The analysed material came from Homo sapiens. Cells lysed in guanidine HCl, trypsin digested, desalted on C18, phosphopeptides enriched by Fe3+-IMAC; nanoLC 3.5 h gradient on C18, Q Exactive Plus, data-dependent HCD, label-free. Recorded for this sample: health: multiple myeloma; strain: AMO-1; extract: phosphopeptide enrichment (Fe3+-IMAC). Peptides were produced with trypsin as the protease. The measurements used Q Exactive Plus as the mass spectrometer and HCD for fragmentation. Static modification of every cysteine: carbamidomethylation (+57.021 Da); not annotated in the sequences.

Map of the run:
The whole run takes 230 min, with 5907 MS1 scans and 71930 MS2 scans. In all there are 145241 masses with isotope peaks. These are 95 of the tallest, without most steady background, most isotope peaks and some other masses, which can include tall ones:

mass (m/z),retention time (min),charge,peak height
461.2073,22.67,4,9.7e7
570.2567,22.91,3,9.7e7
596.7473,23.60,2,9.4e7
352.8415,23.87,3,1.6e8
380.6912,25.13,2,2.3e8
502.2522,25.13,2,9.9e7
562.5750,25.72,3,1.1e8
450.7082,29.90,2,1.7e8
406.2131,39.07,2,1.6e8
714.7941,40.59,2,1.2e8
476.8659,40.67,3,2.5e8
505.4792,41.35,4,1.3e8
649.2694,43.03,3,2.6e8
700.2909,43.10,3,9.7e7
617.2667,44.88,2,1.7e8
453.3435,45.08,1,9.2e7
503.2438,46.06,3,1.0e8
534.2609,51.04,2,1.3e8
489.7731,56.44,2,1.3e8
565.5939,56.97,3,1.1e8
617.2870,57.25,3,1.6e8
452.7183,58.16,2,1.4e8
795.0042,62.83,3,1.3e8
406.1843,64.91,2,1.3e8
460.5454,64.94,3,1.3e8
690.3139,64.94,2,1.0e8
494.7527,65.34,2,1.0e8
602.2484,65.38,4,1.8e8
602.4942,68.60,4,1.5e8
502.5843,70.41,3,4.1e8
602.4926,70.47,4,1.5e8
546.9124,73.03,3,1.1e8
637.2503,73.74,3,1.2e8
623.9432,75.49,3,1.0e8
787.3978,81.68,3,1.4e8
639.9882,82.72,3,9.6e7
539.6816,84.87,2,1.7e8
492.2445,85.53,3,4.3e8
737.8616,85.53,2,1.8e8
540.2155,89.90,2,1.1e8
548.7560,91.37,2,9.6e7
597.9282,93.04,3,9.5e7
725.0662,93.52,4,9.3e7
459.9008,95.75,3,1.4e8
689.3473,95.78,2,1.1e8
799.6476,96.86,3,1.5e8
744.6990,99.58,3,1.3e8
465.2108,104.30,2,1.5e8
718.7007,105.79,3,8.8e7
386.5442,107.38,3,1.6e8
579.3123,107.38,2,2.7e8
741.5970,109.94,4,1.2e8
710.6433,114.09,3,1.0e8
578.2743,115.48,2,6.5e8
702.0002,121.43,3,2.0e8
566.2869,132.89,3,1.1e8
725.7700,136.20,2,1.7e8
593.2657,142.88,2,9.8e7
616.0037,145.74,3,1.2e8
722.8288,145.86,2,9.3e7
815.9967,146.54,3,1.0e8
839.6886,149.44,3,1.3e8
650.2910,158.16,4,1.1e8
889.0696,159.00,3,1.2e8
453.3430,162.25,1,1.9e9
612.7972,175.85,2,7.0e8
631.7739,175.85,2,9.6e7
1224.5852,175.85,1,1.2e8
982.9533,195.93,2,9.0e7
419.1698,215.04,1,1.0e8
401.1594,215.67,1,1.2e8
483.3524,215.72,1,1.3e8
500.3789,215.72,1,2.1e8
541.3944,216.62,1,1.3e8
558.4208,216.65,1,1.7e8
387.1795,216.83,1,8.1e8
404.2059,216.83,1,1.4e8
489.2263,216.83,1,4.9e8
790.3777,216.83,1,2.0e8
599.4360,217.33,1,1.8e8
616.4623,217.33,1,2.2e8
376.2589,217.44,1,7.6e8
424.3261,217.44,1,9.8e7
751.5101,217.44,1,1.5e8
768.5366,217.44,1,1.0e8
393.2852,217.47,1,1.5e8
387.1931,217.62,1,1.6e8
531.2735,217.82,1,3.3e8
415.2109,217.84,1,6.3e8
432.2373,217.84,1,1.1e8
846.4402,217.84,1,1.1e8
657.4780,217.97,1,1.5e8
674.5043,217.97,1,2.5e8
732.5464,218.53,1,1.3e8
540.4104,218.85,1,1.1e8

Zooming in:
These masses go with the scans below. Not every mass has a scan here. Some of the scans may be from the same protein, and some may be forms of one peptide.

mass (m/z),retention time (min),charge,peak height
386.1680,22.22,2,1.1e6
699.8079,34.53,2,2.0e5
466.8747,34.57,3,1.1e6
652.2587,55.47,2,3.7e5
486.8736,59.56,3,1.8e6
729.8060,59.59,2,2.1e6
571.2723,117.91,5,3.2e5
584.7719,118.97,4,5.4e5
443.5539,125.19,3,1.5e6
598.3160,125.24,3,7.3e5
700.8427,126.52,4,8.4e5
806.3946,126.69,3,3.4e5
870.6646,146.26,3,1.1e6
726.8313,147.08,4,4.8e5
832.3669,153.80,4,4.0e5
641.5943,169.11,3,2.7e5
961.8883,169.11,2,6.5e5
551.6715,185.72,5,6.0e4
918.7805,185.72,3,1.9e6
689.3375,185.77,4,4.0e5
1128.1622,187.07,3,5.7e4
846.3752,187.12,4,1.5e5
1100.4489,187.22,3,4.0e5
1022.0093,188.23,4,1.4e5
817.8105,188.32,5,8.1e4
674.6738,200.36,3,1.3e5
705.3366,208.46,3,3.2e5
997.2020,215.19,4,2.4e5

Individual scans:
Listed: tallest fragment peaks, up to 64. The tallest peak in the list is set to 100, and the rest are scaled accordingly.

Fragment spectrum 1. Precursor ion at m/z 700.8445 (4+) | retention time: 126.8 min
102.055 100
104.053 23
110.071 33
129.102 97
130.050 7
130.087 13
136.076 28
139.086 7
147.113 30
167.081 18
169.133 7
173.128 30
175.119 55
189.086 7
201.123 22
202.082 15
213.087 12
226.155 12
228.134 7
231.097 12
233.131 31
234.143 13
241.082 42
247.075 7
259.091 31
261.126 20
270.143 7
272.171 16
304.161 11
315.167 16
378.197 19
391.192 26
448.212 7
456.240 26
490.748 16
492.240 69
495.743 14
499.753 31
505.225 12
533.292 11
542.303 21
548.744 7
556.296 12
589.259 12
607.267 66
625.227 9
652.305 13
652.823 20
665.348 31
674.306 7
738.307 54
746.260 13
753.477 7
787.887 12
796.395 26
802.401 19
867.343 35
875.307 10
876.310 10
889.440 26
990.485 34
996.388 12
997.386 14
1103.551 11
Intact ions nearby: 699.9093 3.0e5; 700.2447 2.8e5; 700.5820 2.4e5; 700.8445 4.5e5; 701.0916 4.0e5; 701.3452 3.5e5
What each peak is: 147.113 is y1, 234.143 is y2, 378.197 is y4, 665.348 is y7, 802.401 is y8, 889.440 is y9, 990.485 is y10, 495.743 is y10 2+, 1103.551 is y11, 652.823 is y13 2+, 796.395 is y16 2+, 505.225 is b8 2+, 548.744 is b9 2+, 129.102 is y1-H2O, 130.087 is y1-NH3, 787.887 is y16-NH3 2+, 456.240 is b8-H3PO4 2+, 499.753 is b9-H3PO4 2+, 556.296 is b10-H3PO4 2+, 315.167 is int. SLN, 110.071 is immonium H
Leading candidate: IKRQNS(ph)SDSISSLNSITSHSSIGSSK (confidence 50%) / IKRQNSS(ph)DSISSLNSITSHSSIGSSK (confidence 40%)
Too few site-determining ions to place the modification firmly.
Protein: Neuron navigator 1 (NAV1, Q8NEY1)

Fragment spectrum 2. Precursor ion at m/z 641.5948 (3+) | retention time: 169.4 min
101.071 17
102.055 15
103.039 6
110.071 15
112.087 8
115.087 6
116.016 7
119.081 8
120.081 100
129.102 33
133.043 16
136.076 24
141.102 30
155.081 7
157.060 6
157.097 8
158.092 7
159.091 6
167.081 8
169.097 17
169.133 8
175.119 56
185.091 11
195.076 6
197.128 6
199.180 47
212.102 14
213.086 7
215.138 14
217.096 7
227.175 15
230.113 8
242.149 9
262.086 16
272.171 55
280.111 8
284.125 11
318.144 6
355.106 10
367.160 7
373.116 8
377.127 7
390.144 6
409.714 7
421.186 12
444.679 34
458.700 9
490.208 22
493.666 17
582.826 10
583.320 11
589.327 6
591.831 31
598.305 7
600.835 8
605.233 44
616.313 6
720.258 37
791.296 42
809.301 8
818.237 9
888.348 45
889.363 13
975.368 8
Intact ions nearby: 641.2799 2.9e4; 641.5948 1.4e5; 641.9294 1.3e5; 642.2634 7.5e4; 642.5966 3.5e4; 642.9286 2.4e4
What each peak is: 175.119 is y1, 421.186 is y3, 818.237 is y6, 493.666 is y8 2+, 227.175 is b2, 616.313 is b5, 158.092 is y1-NH3, 490.208 is y4-H3PO4, 605.233 is y5-H3PO4, 720.258 is y6-H3PO4, 791.296 is y7-H3PO4, 888.348 is y8-H3PO4, 444.679 is y8-H3PO4 2+, 598.305 is b5-H2O, 199.180 is a2, 141.102 is int. PA-CO, 157.097 is int. SP-CO, 167.081 is int. SP-H2O, 169.097 is int. PA, 185.091 is int. SP, 212.102 is int. QT-H2O, 230.113 is int. QT, 242.149 is int. LQ, 262.086 is int. TC, 284.125 is int. PAD, 390.144 is int. QTC, 101.071 is immonium Q, 112.087 is immonium R-NH3, 120.081 is immonium F, 133.043 is immonium C(cam)
Leading candidate: LLQTCFSSPADDS(ph)MDR (confidence 99%)
Protein: Hsp70-binding protein 1 (HSPBP1, Q9NZL4)

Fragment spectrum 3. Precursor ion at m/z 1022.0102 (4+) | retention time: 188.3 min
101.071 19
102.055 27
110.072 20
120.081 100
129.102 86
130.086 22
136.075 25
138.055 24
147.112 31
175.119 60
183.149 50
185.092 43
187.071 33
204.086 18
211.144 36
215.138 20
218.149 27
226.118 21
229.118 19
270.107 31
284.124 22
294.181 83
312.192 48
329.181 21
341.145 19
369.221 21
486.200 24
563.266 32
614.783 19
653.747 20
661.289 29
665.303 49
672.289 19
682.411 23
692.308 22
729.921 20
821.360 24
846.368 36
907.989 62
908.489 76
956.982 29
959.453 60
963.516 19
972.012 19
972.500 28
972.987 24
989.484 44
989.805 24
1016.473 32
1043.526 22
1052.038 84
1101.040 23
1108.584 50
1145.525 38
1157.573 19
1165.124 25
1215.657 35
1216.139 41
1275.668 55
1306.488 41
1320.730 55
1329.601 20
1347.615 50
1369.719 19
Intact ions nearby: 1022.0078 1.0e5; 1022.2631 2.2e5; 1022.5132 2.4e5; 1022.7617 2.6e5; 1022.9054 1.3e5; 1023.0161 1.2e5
What each peak is: 175.119 is y1, 682.411 is y6, 956.982 is y16 2+, 1101.040 is y18 2+, 1157.573 is y19 2+, 1369.719 is y23 2+, 661.289 is b5, 846.368 is b7, 959.453 is b8, 1016.473 is b9, 1145.525 is b10, 1347.615 is b12, 729.921 is y13-H3PO4 2+, 907.989 is y16-H3PO4 2+, 972.012 is y17-H3PO4 2+, 1052.038 is y18-H3PO4 2+, 1108.584 is y19-H3PO4 2+, 1165.124 is y20-H3PO4 2+, 1215.657 is y21-H3PO4 2+, 1320.730 is y23-H3PO4 2+, 614.783 is b11-H2O 2+, 1329.601 is b12-H2O, 665.303 is b12-H2O 2+, 294.181 is int. TPL-H2O, 312.192 is int. TPL, 101.071 is immonium Q, 102.055 is immonium E, 136.075 is immonium Y, 908.489 is y16-H3PO4 2+ isotope
Leading candidate: RPYEDQGLGETTPLTIICQPMQPLRVNS(ph)QPGPQKR (confidence 90%)
Protein: Ubiquitin-associated and SH3 domain-containing protein B (UBASH3B, Q8TF42)

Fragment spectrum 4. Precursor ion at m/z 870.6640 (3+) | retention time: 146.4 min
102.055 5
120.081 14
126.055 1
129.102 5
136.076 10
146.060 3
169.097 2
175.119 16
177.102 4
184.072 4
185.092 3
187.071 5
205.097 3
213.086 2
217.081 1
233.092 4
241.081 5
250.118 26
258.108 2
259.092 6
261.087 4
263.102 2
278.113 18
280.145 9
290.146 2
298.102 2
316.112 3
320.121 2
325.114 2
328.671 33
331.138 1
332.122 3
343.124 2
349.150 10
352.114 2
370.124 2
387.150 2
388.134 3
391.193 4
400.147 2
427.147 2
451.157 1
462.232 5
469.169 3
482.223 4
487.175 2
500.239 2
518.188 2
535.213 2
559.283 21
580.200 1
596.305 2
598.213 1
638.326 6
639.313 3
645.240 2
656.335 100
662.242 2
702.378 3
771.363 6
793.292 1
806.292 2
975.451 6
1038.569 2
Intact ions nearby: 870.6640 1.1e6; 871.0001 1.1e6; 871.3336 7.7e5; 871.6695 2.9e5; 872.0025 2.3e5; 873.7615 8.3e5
What each peak is: 175.119 is y1, 290.146 is y2, 391.193 is y3, 462.232 is y4, 559.283 is y5, 280.145 is y5 2+, 656.335 is y6, 328.671 is y6 2+, 771.363 is y7, 975.451 is y9, 278.113 is b2, 349.150 is b3, 535.213 is b5, 793.292 is b7, 638.326 is y6-H2O, 639.313 is y6-NH3, 261.087 is b2-NH3, 331.138 is b3-H2O, 332.122 is b3-NH3, 518.188 is b5-NH3, 250.118 is a2, 169.097 is int. PA, 177.102 is int. GF-CO, 185.092 is int. DP-CO, 187.071 is int. GE, 205.097 is int. GF, 213.086 is int. DP, 217.081 is int. TD, 241.081 is int. EE-H2O, 258.108 is int. AGE, 259.092 is int. EE, 263.102 is int. FD, 298.102 is int. GEE-H2O, 316.112 is int. GEE, 320.121 is int. GFD, 370.124 is int. EEE-H2O, 387.150 is int. AGEE, 388.134 is int. EEE, 482.223 is int. PPATD, 102.055 is immonium E, 120.081 is immonium F, 136.076 is immonium Y
Leading candidate: NYAGEEEEEGSGSS(ph)EGFDPPATDR (confidence 45%) / NYAGEEEEEGSGS(ph)SEGFDPPATDR (confidence 35%) / NYAGEEEEEGS(ph)GSSEGFDPPATDR (confidence 20%)
Too few site-determining ions to place the modification firmly.
Protein: Y-box-binding protein 3 (YBX3, P16989)

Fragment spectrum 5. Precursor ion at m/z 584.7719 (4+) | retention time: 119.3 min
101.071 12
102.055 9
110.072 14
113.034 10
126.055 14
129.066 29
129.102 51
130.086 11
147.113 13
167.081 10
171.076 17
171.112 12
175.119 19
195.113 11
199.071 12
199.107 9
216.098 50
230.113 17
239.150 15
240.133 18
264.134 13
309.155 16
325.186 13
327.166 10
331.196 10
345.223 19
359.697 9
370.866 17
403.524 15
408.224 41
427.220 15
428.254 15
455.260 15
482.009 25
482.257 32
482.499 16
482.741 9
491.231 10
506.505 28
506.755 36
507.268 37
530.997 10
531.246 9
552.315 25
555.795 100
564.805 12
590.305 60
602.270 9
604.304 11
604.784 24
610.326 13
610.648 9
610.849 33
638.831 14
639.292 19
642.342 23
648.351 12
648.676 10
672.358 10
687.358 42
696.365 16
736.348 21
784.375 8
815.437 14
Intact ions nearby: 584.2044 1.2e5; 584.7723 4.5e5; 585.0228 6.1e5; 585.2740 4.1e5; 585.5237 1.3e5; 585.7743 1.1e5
What each peak is: 175.119 is y1, 345.223 is y3, 604.784 is y11 2+, 403.524 is y11 3+, 530.997 is y19 4+, 216.098 is b2, 507.268 is y10-H3PO4 2+, 555.795 is y11-H3PO4 2+, 639.292 is y12-H3PO4 2+, 736.348 is y14-H3PO4 2+, 199.071 is b2-NH3, 309.155 is int. NPP, 327.166 is int. PTQ, 455.260 is int. PTQK, 552.315 is int. PPTQK, 101.071 is immonium Q, 531.246 is y19 4+ isotope
Leading candidate: TNPPTQKPPS(ph)PPMS(ph)GRGTLGR (confidence 60%) / TNPPTQKPPS(ph)PPMSGRGT(ph)LGR (confidence 30%)
Too few site-determining ions to place the modification firmly.
Protein: Abl interactor 1 (ABI1, Q8IZP0)

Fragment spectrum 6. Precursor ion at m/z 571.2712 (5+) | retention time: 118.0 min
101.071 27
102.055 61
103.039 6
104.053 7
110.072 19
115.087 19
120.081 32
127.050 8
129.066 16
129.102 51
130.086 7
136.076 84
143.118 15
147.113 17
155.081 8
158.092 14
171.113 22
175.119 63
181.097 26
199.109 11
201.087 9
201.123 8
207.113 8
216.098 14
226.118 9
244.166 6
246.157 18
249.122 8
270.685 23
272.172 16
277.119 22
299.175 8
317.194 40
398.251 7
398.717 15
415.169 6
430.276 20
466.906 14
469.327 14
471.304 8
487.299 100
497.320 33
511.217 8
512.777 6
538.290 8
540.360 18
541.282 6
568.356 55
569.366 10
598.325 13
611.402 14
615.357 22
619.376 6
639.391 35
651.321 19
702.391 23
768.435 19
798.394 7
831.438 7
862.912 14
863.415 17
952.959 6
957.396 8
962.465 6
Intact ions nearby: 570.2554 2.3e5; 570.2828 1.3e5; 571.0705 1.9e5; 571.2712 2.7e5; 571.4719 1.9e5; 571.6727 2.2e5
What each peak is: 175.119 is y1, 246.157 is y2, 317.194 is y3, 430.276 is y4, 487.299 is y5, 615.357 is y6, 702.391 is y7, 831.438 is y8, 398.251 is b4, 497.320 is b5, 568.356 is b6, 639.391 is b7, 768.435 is b8, 158.092 is y1-NH3, 598.325 is y6-NH3, 798.394 is b16-H3PO4 2+, 862.912 is b17-H3PO4 2+, 469.327 is a5, 540.360 is a6, 611.402 is a7, 101.071 is immonium Q, 102.055 is immonium E, 863.415 is b17-H3PO4 2+ isotope
Leading candidate: LRGAVAAEGAS(ph)DTEREEPTESQGLAAR isolated at M+1 (confidence 80%) / LRGAVAAEGASDT(ph)EREEPTESQGLAAR isolated at M+1 (confidence 15%)
Too few site-determining ions to place the modification firmly.
Protein: PHD and RING finger domain-containing protein 1 (PHRF1, Q9P1Y6)

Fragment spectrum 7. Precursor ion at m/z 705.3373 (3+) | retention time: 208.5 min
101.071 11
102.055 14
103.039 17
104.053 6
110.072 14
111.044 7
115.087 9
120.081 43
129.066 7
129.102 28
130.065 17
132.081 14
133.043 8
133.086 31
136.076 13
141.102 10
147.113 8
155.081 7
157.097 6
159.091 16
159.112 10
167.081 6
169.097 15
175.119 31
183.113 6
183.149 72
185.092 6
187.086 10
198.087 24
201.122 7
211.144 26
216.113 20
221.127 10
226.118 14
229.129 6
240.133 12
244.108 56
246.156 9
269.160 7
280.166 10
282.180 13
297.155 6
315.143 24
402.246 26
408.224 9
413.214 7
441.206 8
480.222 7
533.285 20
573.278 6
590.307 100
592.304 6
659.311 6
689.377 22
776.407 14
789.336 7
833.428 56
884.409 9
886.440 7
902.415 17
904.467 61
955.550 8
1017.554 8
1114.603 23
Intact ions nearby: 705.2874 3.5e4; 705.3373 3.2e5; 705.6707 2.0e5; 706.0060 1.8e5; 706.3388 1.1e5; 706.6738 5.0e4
What each peak is: 175.119 is y1, 246.156 is y2, 402.246 is y4, 533.285 is y5, 590.307 is y6, 689.377 is y7, 776.407 is y8, 833.428 is y9, 904.467 is y10, 1017.554 is y11, 1114.603 is y12, 244.108 is b2, 315.143 is b3, 229.129 is y2-NH3, 573.278 is y6-NH3, 789.336 is b8-H3PO4, 902.415 is b9-H3PO4, 216.113 is a2, 101.071 is int. AG-CO, 129.066 is int. AG, 129.102 is int. VG-CO, 157.097 is int. VG, 183.149 is int. LP-CO, 211.144 is int. LP, 282.180 is int. PIA, 104.053 is immonium M, 120.081 is immonium F, 159.091 is immonium W
Leading candidate: GWAFGSNS(ph)LPIAGSVGMGVAR (confidence 60%) / GWAFGS(ph)NSLPIAGSVGMGVAR (confidence 40%)
Too few site-determining ions to place the modification firmly.
Protein: Protein Smaug homolog 2 (SAMD4B, Q5PRF9)

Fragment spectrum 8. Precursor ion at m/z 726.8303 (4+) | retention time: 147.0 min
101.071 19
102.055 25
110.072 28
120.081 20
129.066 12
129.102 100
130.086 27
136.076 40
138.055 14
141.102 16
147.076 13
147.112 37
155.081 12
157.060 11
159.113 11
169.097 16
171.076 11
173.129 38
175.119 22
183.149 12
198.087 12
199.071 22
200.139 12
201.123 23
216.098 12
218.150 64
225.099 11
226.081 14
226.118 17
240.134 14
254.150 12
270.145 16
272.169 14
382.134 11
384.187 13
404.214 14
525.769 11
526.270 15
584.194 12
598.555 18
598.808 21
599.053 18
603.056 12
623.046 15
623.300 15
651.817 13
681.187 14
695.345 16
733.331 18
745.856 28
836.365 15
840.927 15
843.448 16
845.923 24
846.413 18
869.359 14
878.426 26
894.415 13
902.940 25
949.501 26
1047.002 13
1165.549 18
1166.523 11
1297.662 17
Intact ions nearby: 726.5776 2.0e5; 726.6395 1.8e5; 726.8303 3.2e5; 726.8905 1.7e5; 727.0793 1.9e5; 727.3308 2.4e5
What each peak is: 147.112 is y1, 218.150 is y2, 404.214 is y4, 878.426 is y9, 1165.549 is y12, 651.817 is y13 2+, 695.345 is y14 2+, 745.856 is y15 2+, 845.923 is y17 2+, 902.940 is y18 2+, 129.102 is y1-H2O, 130.086 is y1-NH3, 200.139 is y2-H2O, 201.123 is y2-NH3, 894.415 is y18-NH3 2+, 225.099 is b2-H2O, 226.081 is b2-NH3, 681.187 is b6-H2O, 101.071 is a1, 110.072 is immonium H
Leading candidate: QNSS(ph)DSISSLNSITSHSSIGSSKDADAK isolated at M+1 (confidence 30%) / QNS(ph)SDSISSLNSITSHSSIGSSKDADAK isolated at M+1 (confidence 30%) / QNSSDS(ph)ISSLNSITSHSSIGSSKDADAK isolated at M+1 (confidence 20%) / QNSSDSIS(ph)SLNSITSHSSIGSSKDADAK isolated at M+1 (confidence 5%)
Too few site-determining ions to place the modification firmly.
Protein: Neuron navigator 1 (NAV1, Q8NEY1)

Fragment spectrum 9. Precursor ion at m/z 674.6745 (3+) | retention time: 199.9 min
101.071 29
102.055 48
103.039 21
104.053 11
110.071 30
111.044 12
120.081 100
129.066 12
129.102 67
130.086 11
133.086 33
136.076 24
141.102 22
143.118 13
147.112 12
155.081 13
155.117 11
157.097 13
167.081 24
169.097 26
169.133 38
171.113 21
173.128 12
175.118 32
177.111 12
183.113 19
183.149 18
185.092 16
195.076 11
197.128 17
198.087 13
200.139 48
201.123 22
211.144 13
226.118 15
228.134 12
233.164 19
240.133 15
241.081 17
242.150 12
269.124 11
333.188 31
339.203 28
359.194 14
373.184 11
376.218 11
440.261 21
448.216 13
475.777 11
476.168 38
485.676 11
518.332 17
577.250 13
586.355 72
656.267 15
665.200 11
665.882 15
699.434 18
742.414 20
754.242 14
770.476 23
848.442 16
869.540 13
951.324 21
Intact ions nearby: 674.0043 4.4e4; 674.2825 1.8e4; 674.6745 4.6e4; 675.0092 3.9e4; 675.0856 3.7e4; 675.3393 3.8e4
What each peak is: 147.112 is y1, 376.218 is y3, 586.355 is y5, 699.434 is y6, 770.476 is y7, 869.540 is y8, 754.242 is b7, 129.102 is y1-H2O, 130.086 is y1-NH3, 359.194 is y3-NH3, 518.332 is y10-H2O 2+, 665.200 is b6-H2O, 656.267 is b7-H3PO4, 951.324 is b9-H2O, 101.071 is immonium Q, 102.055 is immonium E, 104.053 is immonium M
Leading candidate: MPS(ph)ESAAQSLAVALPLQTK (confidence 60%) / MPSES(ph)AAQSLAVALPLQTK (confidence 25%)
Too few site-determining ions to place the modification firmly.
Protein: Pleiotropic regulator 1 (PLRG1, O43660)

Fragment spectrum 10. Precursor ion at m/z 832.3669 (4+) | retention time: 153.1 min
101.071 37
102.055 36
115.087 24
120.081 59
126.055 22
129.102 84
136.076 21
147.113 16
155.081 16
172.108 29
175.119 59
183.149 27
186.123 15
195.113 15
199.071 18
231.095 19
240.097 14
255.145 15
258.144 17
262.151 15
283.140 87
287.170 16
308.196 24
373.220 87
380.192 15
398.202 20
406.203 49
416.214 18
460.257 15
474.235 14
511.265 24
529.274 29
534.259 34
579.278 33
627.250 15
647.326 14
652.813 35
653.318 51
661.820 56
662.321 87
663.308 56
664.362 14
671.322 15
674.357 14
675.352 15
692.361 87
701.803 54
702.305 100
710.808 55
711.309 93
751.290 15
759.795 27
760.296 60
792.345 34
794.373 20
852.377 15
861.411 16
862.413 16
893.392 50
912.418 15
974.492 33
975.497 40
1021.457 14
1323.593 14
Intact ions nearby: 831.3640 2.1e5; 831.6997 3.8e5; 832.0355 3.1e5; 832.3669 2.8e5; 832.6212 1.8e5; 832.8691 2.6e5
What each peak is: 175.119 is y1, 262.151 is y2, 406.203 is y4, 534.259 is y5, 663.308 is y6, 792.345 is y7, 893.392 is y8, 1021.457 is y9, 912.418 is b9, 474.235 is b5-H2O, 1323.593 is b26-H2O 2+, 115.087 is a2, 258.144 is int. SVA, 101.071 is immonium Q, 102.055 is immonium E, 120.081 is immonium F
Leading candidate: AAFTTPDHAPLS(ph)PQSSVASSGSEQTEEQGSSR (confidence 60%) / AAFTTPDHAPLSPQSS(ph)VASSGSEQTEEQGSSR (confidence 5%) / AAFTTPDHAPLSPQS(ph)SVASSGSEQTEEQGSSR (confidence 5%)
Too few site-determining ions to place the modification firmly.
Protein: Protein Smaug homolog 2 (SAMD4B, Q5PRF9), if the peptide is right

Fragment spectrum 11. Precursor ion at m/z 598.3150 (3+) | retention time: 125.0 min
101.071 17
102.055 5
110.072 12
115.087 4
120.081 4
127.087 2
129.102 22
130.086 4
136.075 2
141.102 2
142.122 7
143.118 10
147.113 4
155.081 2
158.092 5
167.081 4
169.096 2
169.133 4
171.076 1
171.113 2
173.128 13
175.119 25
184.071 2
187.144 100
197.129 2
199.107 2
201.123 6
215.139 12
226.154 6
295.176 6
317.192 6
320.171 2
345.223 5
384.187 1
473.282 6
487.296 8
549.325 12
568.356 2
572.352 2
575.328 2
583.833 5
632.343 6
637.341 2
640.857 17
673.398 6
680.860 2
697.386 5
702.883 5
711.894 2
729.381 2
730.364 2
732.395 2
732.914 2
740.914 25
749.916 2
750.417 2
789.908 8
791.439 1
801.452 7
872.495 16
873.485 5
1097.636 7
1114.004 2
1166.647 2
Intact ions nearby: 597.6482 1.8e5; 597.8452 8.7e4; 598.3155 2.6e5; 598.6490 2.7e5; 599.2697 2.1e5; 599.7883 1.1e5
What each peak is: 175.119 is y1, 345.223 is y3, 473.282 is y4, 572.352 is y5, 673.398 is y6, 801.452 is y7, 872.495 is y8, 1097.636 is y10, 549.325 is y10 2+, 789.908 is y14 2+, 215.139 is b2, 158.092 is y1-NH3, 583.833 is y11-H3PO4 2+, 640.857 is y12-H3PO4 2+, 740.914 is y14-H3PO4 2+, 197.129 is b2-H2O, 187.144 is a2, 143.118 is int. AV-CO, 171.113 is int. AV, 173.128 is int. IS-CO, 201.123 is int. IS, 226.154 is int. PK, 101.071 is immonium Q
Leading candidate: TISINS(ph)PKAQTVQAVR (confidence 99%)
Protein: PHD and RING finger domain-containing protein 1 (PHRF1, Q9P1Y6)

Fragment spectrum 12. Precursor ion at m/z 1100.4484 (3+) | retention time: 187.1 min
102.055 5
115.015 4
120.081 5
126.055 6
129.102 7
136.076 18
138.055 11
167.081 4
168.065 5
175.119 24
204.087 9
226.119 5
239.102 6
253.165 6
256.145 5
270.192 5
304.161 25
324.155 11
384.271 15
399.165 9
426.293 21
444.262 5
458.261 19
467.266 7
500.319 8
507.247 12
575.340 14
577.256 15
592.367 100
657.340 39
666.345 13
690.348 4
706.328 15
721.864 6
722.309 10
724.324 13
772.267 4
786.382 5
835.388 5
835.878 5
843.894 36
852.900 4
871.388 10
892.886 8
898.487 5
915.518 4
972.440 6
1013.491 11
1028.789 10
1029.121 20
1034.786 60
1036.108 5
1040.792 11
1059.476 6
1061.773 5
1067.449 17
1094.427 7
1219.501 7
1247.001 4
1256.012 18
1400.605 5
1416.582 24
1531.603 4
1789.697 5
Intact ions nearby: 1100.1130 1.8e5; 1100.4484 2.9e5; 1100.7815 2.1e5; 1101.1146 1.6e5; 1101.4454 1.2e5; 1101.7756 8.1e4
What each peak is: 175.119 is y1, 304.161 is y2, 577.256 is y5, 724.324 is y6, 871.388 is y7, 972.440 is y8, 1059.476 is y9, 1219.501 is y10, 270.192 is b2, 426.293 is b3, 690.348 is b5, 1013.491 is b8, 507.247 is b8 2+, 706.328 is b11 2+, 892.886 is b14 2+, 1416.582 is y13-H3PO4, 1531.603 is y14-H3PO4, 1789.697 is y16-H3PO4, 1256.012 is y22-H3PO4 2+, 253.165 is b2-NH3, 592.367 is b5-H3PO4, 915.518 is b8-H3PO4, 458.261 is b8-H3PO4 2+, 657.340 is b11-H3PO4 2+, 721.864 is b12-H3PO4 2+, 786.382 is b13-H3PO4 2+, 843.894 is b14-H3PO4 2+, 1067.449 is parent-H3PO4 3+, 1094.427 is parent-NH3 3+, 324.155 is int. PPE, 399.165 is int. PWD, 722.309 is int. PPEPWD, 102.055 is immonium E, 120.081 is immonium F
Leading candidate: LRRPS(ph)PPEPWDEEDGAS(ph)CSTFFGSEER isolated at M+1 (confidence 98%)
Protein: PHD and RING finger domain-containing protein 1 (PHRF1, Q9P1Y6)

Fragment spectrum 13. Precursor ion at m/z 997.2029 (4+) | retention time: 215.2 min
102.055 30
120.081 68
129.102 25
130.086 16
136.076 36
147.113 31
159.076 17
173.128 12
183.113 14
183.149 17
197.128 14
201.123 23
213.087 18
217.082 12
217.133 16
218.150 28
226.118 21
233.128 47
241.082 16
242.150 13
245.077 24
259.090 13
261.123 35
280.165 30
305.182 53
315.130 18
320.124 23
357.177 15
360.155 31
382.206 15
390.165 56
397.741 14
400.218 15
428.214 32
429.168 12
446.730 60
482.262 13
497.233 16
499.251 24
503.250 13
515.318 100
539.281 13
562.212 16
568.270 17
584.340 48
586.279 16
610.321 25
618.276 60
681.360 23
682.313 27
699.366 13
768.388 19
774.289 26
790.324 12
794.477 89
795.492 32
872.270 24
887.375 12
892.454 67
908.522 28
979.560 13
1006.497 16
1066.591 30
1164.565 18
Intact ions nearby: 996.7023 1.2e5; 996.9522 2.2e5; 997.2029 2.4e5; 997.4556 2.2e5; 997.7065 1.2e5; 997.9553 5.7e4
What each peak is: 147.113 is y1, 218.150 is y2, 305.182 is y3, 515.318 is y5, 682.313 is y6, 892.454 is y8, 446.730 is y8 2+, 1006.497 is y9, 1164.565 is y11, 357.177 is b4, 428.214 is b5, 499.251 is b6, 586.279 is b7, 699.366 is b8, 129.102 is y1-H2O, 130.086 is y1-NH3, 201.123 is y2-NH3, 584.340 is y6-H3PO4, 794.477 is y8-H3PO4, 397.741 is y8-H3PO4 2+, 908.522 is y9-H3PO4, 979.560 is y10-H3PO4, 1066.591 is y11-H3PO4, 568.270 is b7-H2O, 681.360 is b8-H2O, 768.388 is b9-H2O, 159.076 is a2, 400.218 is a5, 213.087 is int. DP, 217.082 is int. SE, 233.128 is int. PY-CO, 241.082 is int. EE-H2O, 242.150 is int. IGA, 259.090 is int. EE, 261.123 is int. PY, 320.124 is int. FGD, 360.155 is int. DPF, 390.165 is int. PYE, 503.250 is int. PYEL, 618.276 is int. PYELD, 102.055 is immonium E, 120.081 is immonium F, 136.076 is immonium Y
Leading candidate: ADIGAASLSLFGDPYELDPFDS(ph)SEELSANPLS(ph)PLSAK isolated at M+2 (confidence 30%) / ADIGAASLSLFGDPYELDPFDSS(ph)EELSANPLS(ph)PLSAK isolated at M+2 (confidence 30%) / ADIGAASLS(ph)LFGDPYELDPFDSSEELSANPLS(ph)PLSAK isolated at M+2 (confidence 15%) / ADIGAASLSLFGDPY(ph)ELDPFDSSEELSANPLS(ph)PLSAK isolated at M+2 (confidence 10%)
Too few site-determining ions to place the modification firmly.
Protein: PHD and RING finger domain-containing protein 1 (PHRF1, Q9P1Y6)

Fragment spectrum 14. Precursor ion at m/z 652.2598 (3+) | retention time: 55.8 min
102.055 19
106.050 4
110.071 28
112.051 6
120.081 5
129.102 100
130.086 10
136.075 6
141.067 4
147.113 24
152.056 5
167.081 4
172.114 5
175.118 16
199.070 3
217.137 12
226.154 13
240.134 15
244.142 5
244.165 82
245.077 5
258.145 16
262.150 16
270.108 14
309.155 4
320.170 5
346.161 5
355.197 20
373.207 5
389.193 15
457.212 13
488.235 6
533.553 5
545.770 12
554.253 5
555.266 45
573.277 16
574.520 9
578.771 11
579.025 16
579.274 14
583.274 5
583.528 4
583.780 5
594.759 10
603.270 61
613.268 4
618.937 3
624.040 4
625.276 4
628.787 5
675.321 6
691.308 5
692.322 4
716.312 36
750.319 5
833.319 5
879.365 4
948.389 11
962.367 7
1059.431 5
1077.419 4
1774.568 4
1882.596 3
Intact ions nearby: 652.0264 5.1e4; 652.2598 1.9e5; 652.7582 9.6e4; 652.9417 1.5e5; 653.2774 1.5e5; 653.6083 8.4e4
What each peak is: 175.118 is y1, 262.150 is y2, 554.253 is y4, 691.308 is y5, 346.161 is y5 2+, 244.142 is b2, 457.212 is b5-H3PO4, 618.937 is parent-H3PO4 3+, 102.055 is immonium E, 110.071 is immonium H, 136.075 is immonium Y
Leading candidate: SRSGS(ph)PGSSSYEHYESR isolated at M+2 (confidence 40%) / SRSGSPGSSSY(ph)EHYESR isolated at M+2 (confidence 5%) / SRS(ph)GSPGSSSYEHYESR isolated at M+2 (confidence 5%)
Too few site-determining ions to place the modification firmly.
Protein: PHD and RING finger domain-containing protein 1 (PHRF1, Q9P1Y6), if the peptide is right

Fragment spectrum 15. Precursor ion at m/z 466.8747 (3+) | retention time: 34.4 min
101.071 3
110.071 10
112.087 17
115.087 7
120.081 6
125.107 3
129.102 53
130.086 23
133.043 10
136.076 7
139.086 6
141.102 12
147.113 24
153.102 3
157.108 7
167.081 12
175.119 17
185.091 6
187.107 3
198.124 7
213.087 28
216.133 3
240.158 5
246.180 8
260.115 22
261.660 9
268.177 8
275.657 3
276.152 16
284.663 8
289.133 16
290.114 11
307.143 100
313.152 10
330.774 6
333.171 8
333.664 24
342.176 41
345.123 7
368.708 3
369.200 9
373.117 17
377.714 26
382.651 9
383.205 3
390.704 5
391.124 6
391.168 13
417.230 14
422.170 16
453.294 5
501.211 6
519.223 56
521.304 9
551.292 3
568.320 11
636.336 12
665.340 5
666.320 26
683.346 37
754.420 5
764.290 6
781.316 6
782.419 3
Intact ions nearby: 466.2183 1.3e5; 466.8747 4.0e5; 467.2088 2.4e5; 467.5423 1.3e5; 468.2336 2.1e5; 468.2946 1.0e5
What each peak is: 147.113 is y1, 307.143 is y2, 422.170 is y3, 519.223 is y4, 260.115 is y4 2+, 781.316 is b6, 391.168 is b6 2+, 129.102 is y1-H2O, 130.086 is y1-NH3, 289.133 is y2-H2O, 290.114 is y2-NH3, 501.211 is y4-H2O, 268.177 is b2-NH3, 453.294 is b4-H3PO4, 568.320 is b5-H3PO4, 284.663 is b5-H3PO4 2+, 683.346 is b6-H3PO4, 764.290 is b6-NH3, 342.176 is b6-H3PO4 2+, 382.651 is b6-NH3 2+, 782.419 is b7-H3PO4, 185.091 is int. PD-CO, 213.087 is int. PD, 373.117 is int. PDC, 112.087 is immonium R-NH3, 133.043 is immonium C(cam)
Leading candidate: KRVS(ph)DDVPDCK (confidence 99%)
Protein: Integrator complex subunit 9 (INTS9, Q9NV88)

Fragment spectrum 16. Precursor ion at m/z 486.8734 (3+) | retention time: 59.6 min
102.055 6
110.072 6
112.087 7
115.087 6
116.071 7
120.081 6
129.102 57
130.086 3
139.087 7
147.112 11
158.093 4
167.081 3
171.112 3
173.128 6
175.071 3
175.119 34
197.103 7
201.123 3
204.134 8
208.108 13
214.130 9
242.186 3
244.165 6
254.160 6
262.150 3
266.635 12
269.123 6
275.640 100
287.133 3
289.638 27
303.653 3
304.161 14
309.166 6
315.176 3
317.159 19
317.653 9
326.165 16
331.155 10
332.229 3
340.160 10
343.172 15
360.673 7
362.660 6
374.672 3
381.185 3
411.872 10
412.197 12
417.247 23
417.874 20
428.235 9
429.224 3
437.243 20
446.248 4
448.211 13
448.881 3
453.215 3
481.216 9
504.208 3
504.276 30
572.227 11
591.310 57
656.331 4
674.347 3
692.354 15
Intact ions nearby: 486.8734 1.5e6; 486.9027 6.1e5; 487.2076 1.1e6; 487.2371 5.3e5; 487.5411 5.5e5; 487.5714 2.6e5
What each peak is: 175.119 is y1, 304.161 is y2, 417.247 is y3, 504.276 is y4, 591.310 is y5, 692.354 is y6, 214.130 is b2, 343.172 is b3, 158.093 is y1-NH3, 287.133 is y2-NH3, 674.347 is y6-H2O, 197.103 is b2-NH3, 572.227 is b5-H3PO4, 315.176 is a3, 102.055 is immonium E, 112.087 is immonium R-NH3
Leading candidate: GRECS(ph)PTSSLER (confidence 99%)
Protein: PHD and RING finger domain-containing protein 1 (PHRF1, Q9P1Y6)

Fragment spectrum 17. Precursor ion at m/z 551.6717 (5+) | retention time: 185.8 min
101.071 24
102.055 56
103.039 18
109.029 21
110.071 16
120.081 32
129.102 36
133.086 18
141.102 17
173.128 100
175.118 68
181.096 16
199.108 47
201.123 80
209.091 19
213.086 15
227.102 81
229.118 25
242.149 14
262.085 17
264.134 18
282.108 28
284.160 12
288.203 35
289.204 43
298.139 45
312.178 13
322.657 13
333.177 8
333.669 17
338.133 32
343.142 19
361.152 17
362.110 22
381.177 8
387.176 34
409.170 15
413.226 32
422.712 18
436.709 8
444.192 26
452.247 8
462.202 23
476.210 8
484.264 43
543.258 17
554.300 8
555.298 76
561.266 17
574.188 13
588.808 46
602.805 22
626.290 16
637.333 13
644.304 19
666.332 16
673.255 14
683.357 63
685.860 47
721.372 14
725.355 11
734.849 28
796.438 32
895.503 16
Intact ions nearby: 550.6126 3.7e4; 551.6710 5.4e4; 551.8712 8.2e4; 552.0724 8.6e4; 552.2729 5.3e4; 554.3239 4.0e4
What each peak is: 175.118 is y1, 312.178 is y2, 413.226 is y3, 484.264 is y4, 555.298 is y5, 683.357 is y6, 796.438 is y7, 895.503 is y8, 554.300 is y10 2+, 734.849 is y13 2+, 201.123 is b2, 462.202 is b4, 561.266 is b5, 666.332 is y6-NH3, 333.177 is y6-H2O 2+, 333.669 is y6-NH3 2+, 588.808 is y11-H3PO4 2+, 637.333 is y12-H3PO4 2+, 685.860 is y13-H3PO4 2+, 721.372 is y14-H3PO4 2+, 284.160 is b3-H2O, 444.192 is b4-H2O, 543.258 is b5-H2O, 644.304 is b6-H2O, 173.128 is a2, 199.108 is int. EP-CO, 209.091 is int. EP-H2O, 213.086 is int. PD, 227.102 is int. EP, 229.118 is int. VE, 242.149 is int. LQ, 262.085 is int. TC, 298.139 is int. PEA, 343.142 is int. VTC-H2O, 361.152 is int. VTC, 362.110 is int. PPS(ph), 574.188 is int. PPS(ph)PD, 673.255 is int. PPS(ph)PDV, 101.071 is immonium Q, 102.055 is immonium E, 110.071 is immonium H
Leading candidate: TVTCVTVVEPEAPPS(ph)PDVLQAATHR (confidence 99%)
Protein: PHD and RING finger domain-containing protein 1 (PHRF1, Q9P1Y6)

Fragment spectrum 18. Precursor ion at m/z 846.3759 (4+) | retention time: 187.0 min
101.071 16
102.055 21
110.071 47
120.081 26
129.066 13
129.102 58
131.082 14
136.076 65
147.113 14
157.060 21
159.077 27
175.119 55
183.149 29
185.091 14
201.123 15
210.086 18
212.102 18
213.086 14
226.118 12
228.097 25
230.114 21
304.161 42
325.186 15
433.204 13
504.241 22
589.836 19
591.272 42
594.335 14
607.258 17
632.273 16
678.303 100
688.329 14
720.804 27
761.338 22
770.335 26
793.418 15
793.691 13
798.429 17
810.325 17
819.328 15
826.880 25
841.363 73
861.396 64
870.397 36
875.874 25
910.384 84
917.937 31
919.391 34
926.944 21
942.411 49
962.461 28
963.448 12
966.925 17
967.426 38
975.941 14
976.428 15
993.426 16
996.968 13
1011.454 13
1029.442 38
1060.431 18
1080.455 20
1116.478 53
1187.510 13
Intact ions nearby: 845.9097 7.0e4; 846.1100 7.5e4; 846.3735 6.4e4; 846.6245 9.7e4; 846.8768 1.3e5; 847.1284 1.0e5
What each peak is: 175.119 is y1, 304.161 is y2, 433.204 is y3, 504.241 is y4, 591.272 is y5, 678.303 is y6, 841.363 is y7, 942.411 is y8, 1029.442 is y9, 1116.478 is y10, 1187.510 is y11, 819.328 is b15 2+, 875.874 is b16 2+, 919.391 is b17 2+, 975.941 is b18 2+, 1011.454 is b19 2+, 632.273 is b6-H3PO4, 1060.431 is b10-H3PO4, 720.804 is b14-H3PO4 2+, 810.325 is b15-H2O 2+, 826.880 is b16-H3PO4 2+, 870.397 is b17-H3PO4 2+, 910.384 is b17-H2O 2+, 926.944 is b18-H3PO4 2+, 966.925 is b18-H2O 2+, 967.426 is b18-NH3 2+, 962.461 is b19-H3PO4 2+, 131.082 is int. AS-CO, 159.077 is int. AS, 185.091 is int. DP-CO, 201.123 is int. LS, 213.086 is int. DP, 102.055 is immonium E, 110.071 is immonium H, 120.081 is immonium F, 136.076 is immonium Y
Leading candidate: SGS(ph)FRDPTDDVHGSVLSLASSASSTYSSAEER (confidence 85%) / S(ph)GSFRDPTDDVHGSVLSLASSASSTYSSAEER (confidence 10%)
Too few site-determining ions to place the modification firmly.
Protein: Neuron navigator 1 (NAV1, Q8NEY1)

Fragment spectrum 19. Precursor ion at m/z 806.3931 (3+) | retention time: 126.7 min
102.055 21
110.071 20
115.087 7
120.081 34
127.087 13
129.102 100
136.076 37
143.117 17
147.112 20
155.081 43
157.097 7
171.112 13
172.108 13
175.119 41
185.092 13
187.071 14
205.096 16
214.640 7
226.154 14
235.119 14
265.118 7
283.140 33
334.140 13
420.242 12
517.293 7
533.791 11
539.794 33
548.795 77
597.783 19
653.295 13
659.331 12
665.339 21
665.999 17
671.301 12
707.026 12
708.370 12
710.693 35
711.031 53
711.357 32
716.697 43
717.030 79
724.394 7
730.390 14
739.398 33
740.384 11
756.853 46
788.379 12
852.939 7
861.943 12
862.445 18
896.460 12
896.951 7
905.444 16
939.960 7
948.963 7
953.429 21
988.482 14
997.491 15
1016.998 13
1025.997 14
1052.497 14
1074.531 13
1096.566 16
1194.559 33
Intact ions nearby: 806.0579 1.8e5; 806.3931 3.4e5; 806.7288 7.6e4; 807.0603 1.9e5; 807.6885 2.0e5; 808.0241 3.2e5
What each peak is: 175.119 is y1, 214.640 is y3 2+, 1194.559 is y11, 597.783 is y11 2+, 788.379 is y15 2+, 171.112 is b2, 548.795 is y11-H3PO4 2+, 739.398 is y15-H3PO4 2+, 861.943 is y18-H3PO4 2+, 1074.531 is y23-H3PO4 2+, 143.117 is a2, 283.140 is int. PGQ, 862.445 is y18-H3PO4 2+ isotope
Leading candidate: VAPGPSSGSTPGQVPGSSALSS(ph)PRR isolated at M+1 (confidence 55%) / VAPGPSSGSTPGQVPGSSALS(ph)SPRR isolated at M+1 (confidence 10%) / VAPGPSSGSTPGQVPGSS(ph)ALSSPRR isolated at M+1 (confidence 10%) / VAPGPSSGSTPGQVPGS(ph)SALSSPRR isolated at M+1 (confidence 10%)
Too few site-determining ions to place the modification firmly.
Protein: Neuron navigator 1 (NAV1, Q8NEY1)

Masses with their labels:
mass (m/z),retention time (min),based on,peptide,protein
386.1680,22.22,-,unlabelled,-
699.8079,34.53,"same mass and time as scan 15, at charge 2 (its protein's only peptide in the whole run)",KRVS(ph)DDVPDCK,INTS9 (rests on one peptide)
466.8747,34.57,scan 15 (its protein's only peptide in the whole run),KRVS(ph)DDVPDCK,INTS9 (rests on one peptide)
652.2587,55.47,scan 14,SRSGS(ph)PGSSSYEHYESR isolated at M+2 (only a guess),"PHRF1, if the peptide is right"
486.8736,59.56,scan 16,GRECS(ph)PTSSLER,PHRF1
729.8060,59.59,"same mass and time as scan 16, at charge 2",GRECS(ph)PTSSLER,PHRF1
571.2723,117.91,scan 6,LRGAVAAEGAS(ph)DTEREEPTESQGLAAR isolated at M+1 (site uncertain),PHRF1
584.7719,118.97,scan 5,TNPPTQKPPS(ph)PPMS(ph)GRGTLGR (site uncertain),ABI1
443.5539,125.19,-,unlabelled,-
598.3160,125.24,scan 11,TISINS(ph)PKAQTVQAVR,PHRF1
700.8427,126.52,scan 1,IKRQNS(ph)SDSISSLNSITSHSSIGSSK (site uncertain),NAV1
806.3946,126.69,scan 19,VAPGPSSGSTPGQVPGSSALSS(ph)PRR isolated at M+1 (site uncertain),NAV1
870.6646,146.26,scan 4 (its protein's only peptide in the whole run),NYAGEEEEEGSGSS(ph)EGFDPPATDR (site uncertain),YBX3 (rests on one peptide)
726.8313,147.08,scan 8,QNSS(ph)DSISSLNSITSHSSIGSSKDADAK isolated at M+1 (site uncertain),NAV1
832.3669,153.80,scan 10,AAFTTPDHAPLS(ph)PQSSVASSGSEQTEEQGSSR (uncertain),"SAMD4B, if the peptide is right"
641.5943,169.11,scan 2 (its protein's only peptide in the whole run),LLQTCFSSPADDS(ph)MDR,HSPBP1 (rests on one peptide)
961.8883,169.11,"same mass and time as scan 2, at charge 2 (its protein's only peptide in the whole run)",LLQTCFSSPADDS(ph)MDR,HSPBP1 (rests on one peptide)
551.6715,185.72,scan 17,TVTCVTVVEPEAPPS(ph)PDVLQAATHR,PHRF1
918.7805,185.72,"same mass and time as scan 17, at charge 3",TVTCVTVVEPEAPPS(ph)PDVLQAATHR,PHRF1
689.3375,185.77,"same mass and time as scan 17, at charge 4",TVTCVTVVEPEAPPS(ph)PDVLQAATHR,PHRF1
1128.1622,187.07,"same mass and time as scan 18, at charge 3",SGS(ph)FRDPTDDVHGSVLSLASSASSTYSSAEER (site uncertain),NAV1
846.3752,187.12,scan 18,SGS(ph)FRDPTDDVHGSVLSLASSASSTYSSAEER (site uncertain),NAV1
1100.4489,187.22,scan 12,LRRPS(ph)PPEPWDEEDGAS(ph)CSTFFGSEER isolated at M+1,PHRF1
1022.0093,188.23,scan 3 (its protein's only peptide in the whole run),RPYEDQGLGETTPLTIICQPMQPLRVNS(ph)QPGPQKR,UBASH3B (rests on one peptide)
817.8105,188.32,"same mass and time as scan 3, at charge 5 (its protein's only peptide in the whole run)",RPYEDQGLGETTPLTIICQPMQPLRVNS(ph)QPGPQKR,UBASH3B (rests on one peptide)
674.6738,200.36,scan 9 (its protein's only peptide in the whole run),MPS(ph)ESAAQSLAVALPLQTK (site uncertain),PLRG1 (rests on one peptide)
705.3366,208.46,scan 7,GWAFGSNS(ph)LPIAGSVGMGVAR (site uncertain),SAMD4B
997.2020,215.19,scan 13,ADIGAASLSLFGDPYELDPFDS(ph)SEELSANPLS(ph)PLSAK isolated at M+2 (site uncertain),PHRF1

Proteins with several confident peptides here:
- Scans 1, 8, 18 and 19: 4 peptides of Neuron navigator 1 (NAV1, Q8NEY1). These scans cover residues 1046-1077, 1176-1206 and 1361-1385 of its 1877 residues.
- Scans 6, 11, 12, 13, 16 and 17: 6 peptides of PHD and RING finger domain-containing protein 1 (PHRF1, Q9P1Y6). These scans cover residues 424-460, 862-877, 905-983 and 1120-1131 of its 1649 residues. Scan 14 may belong here too.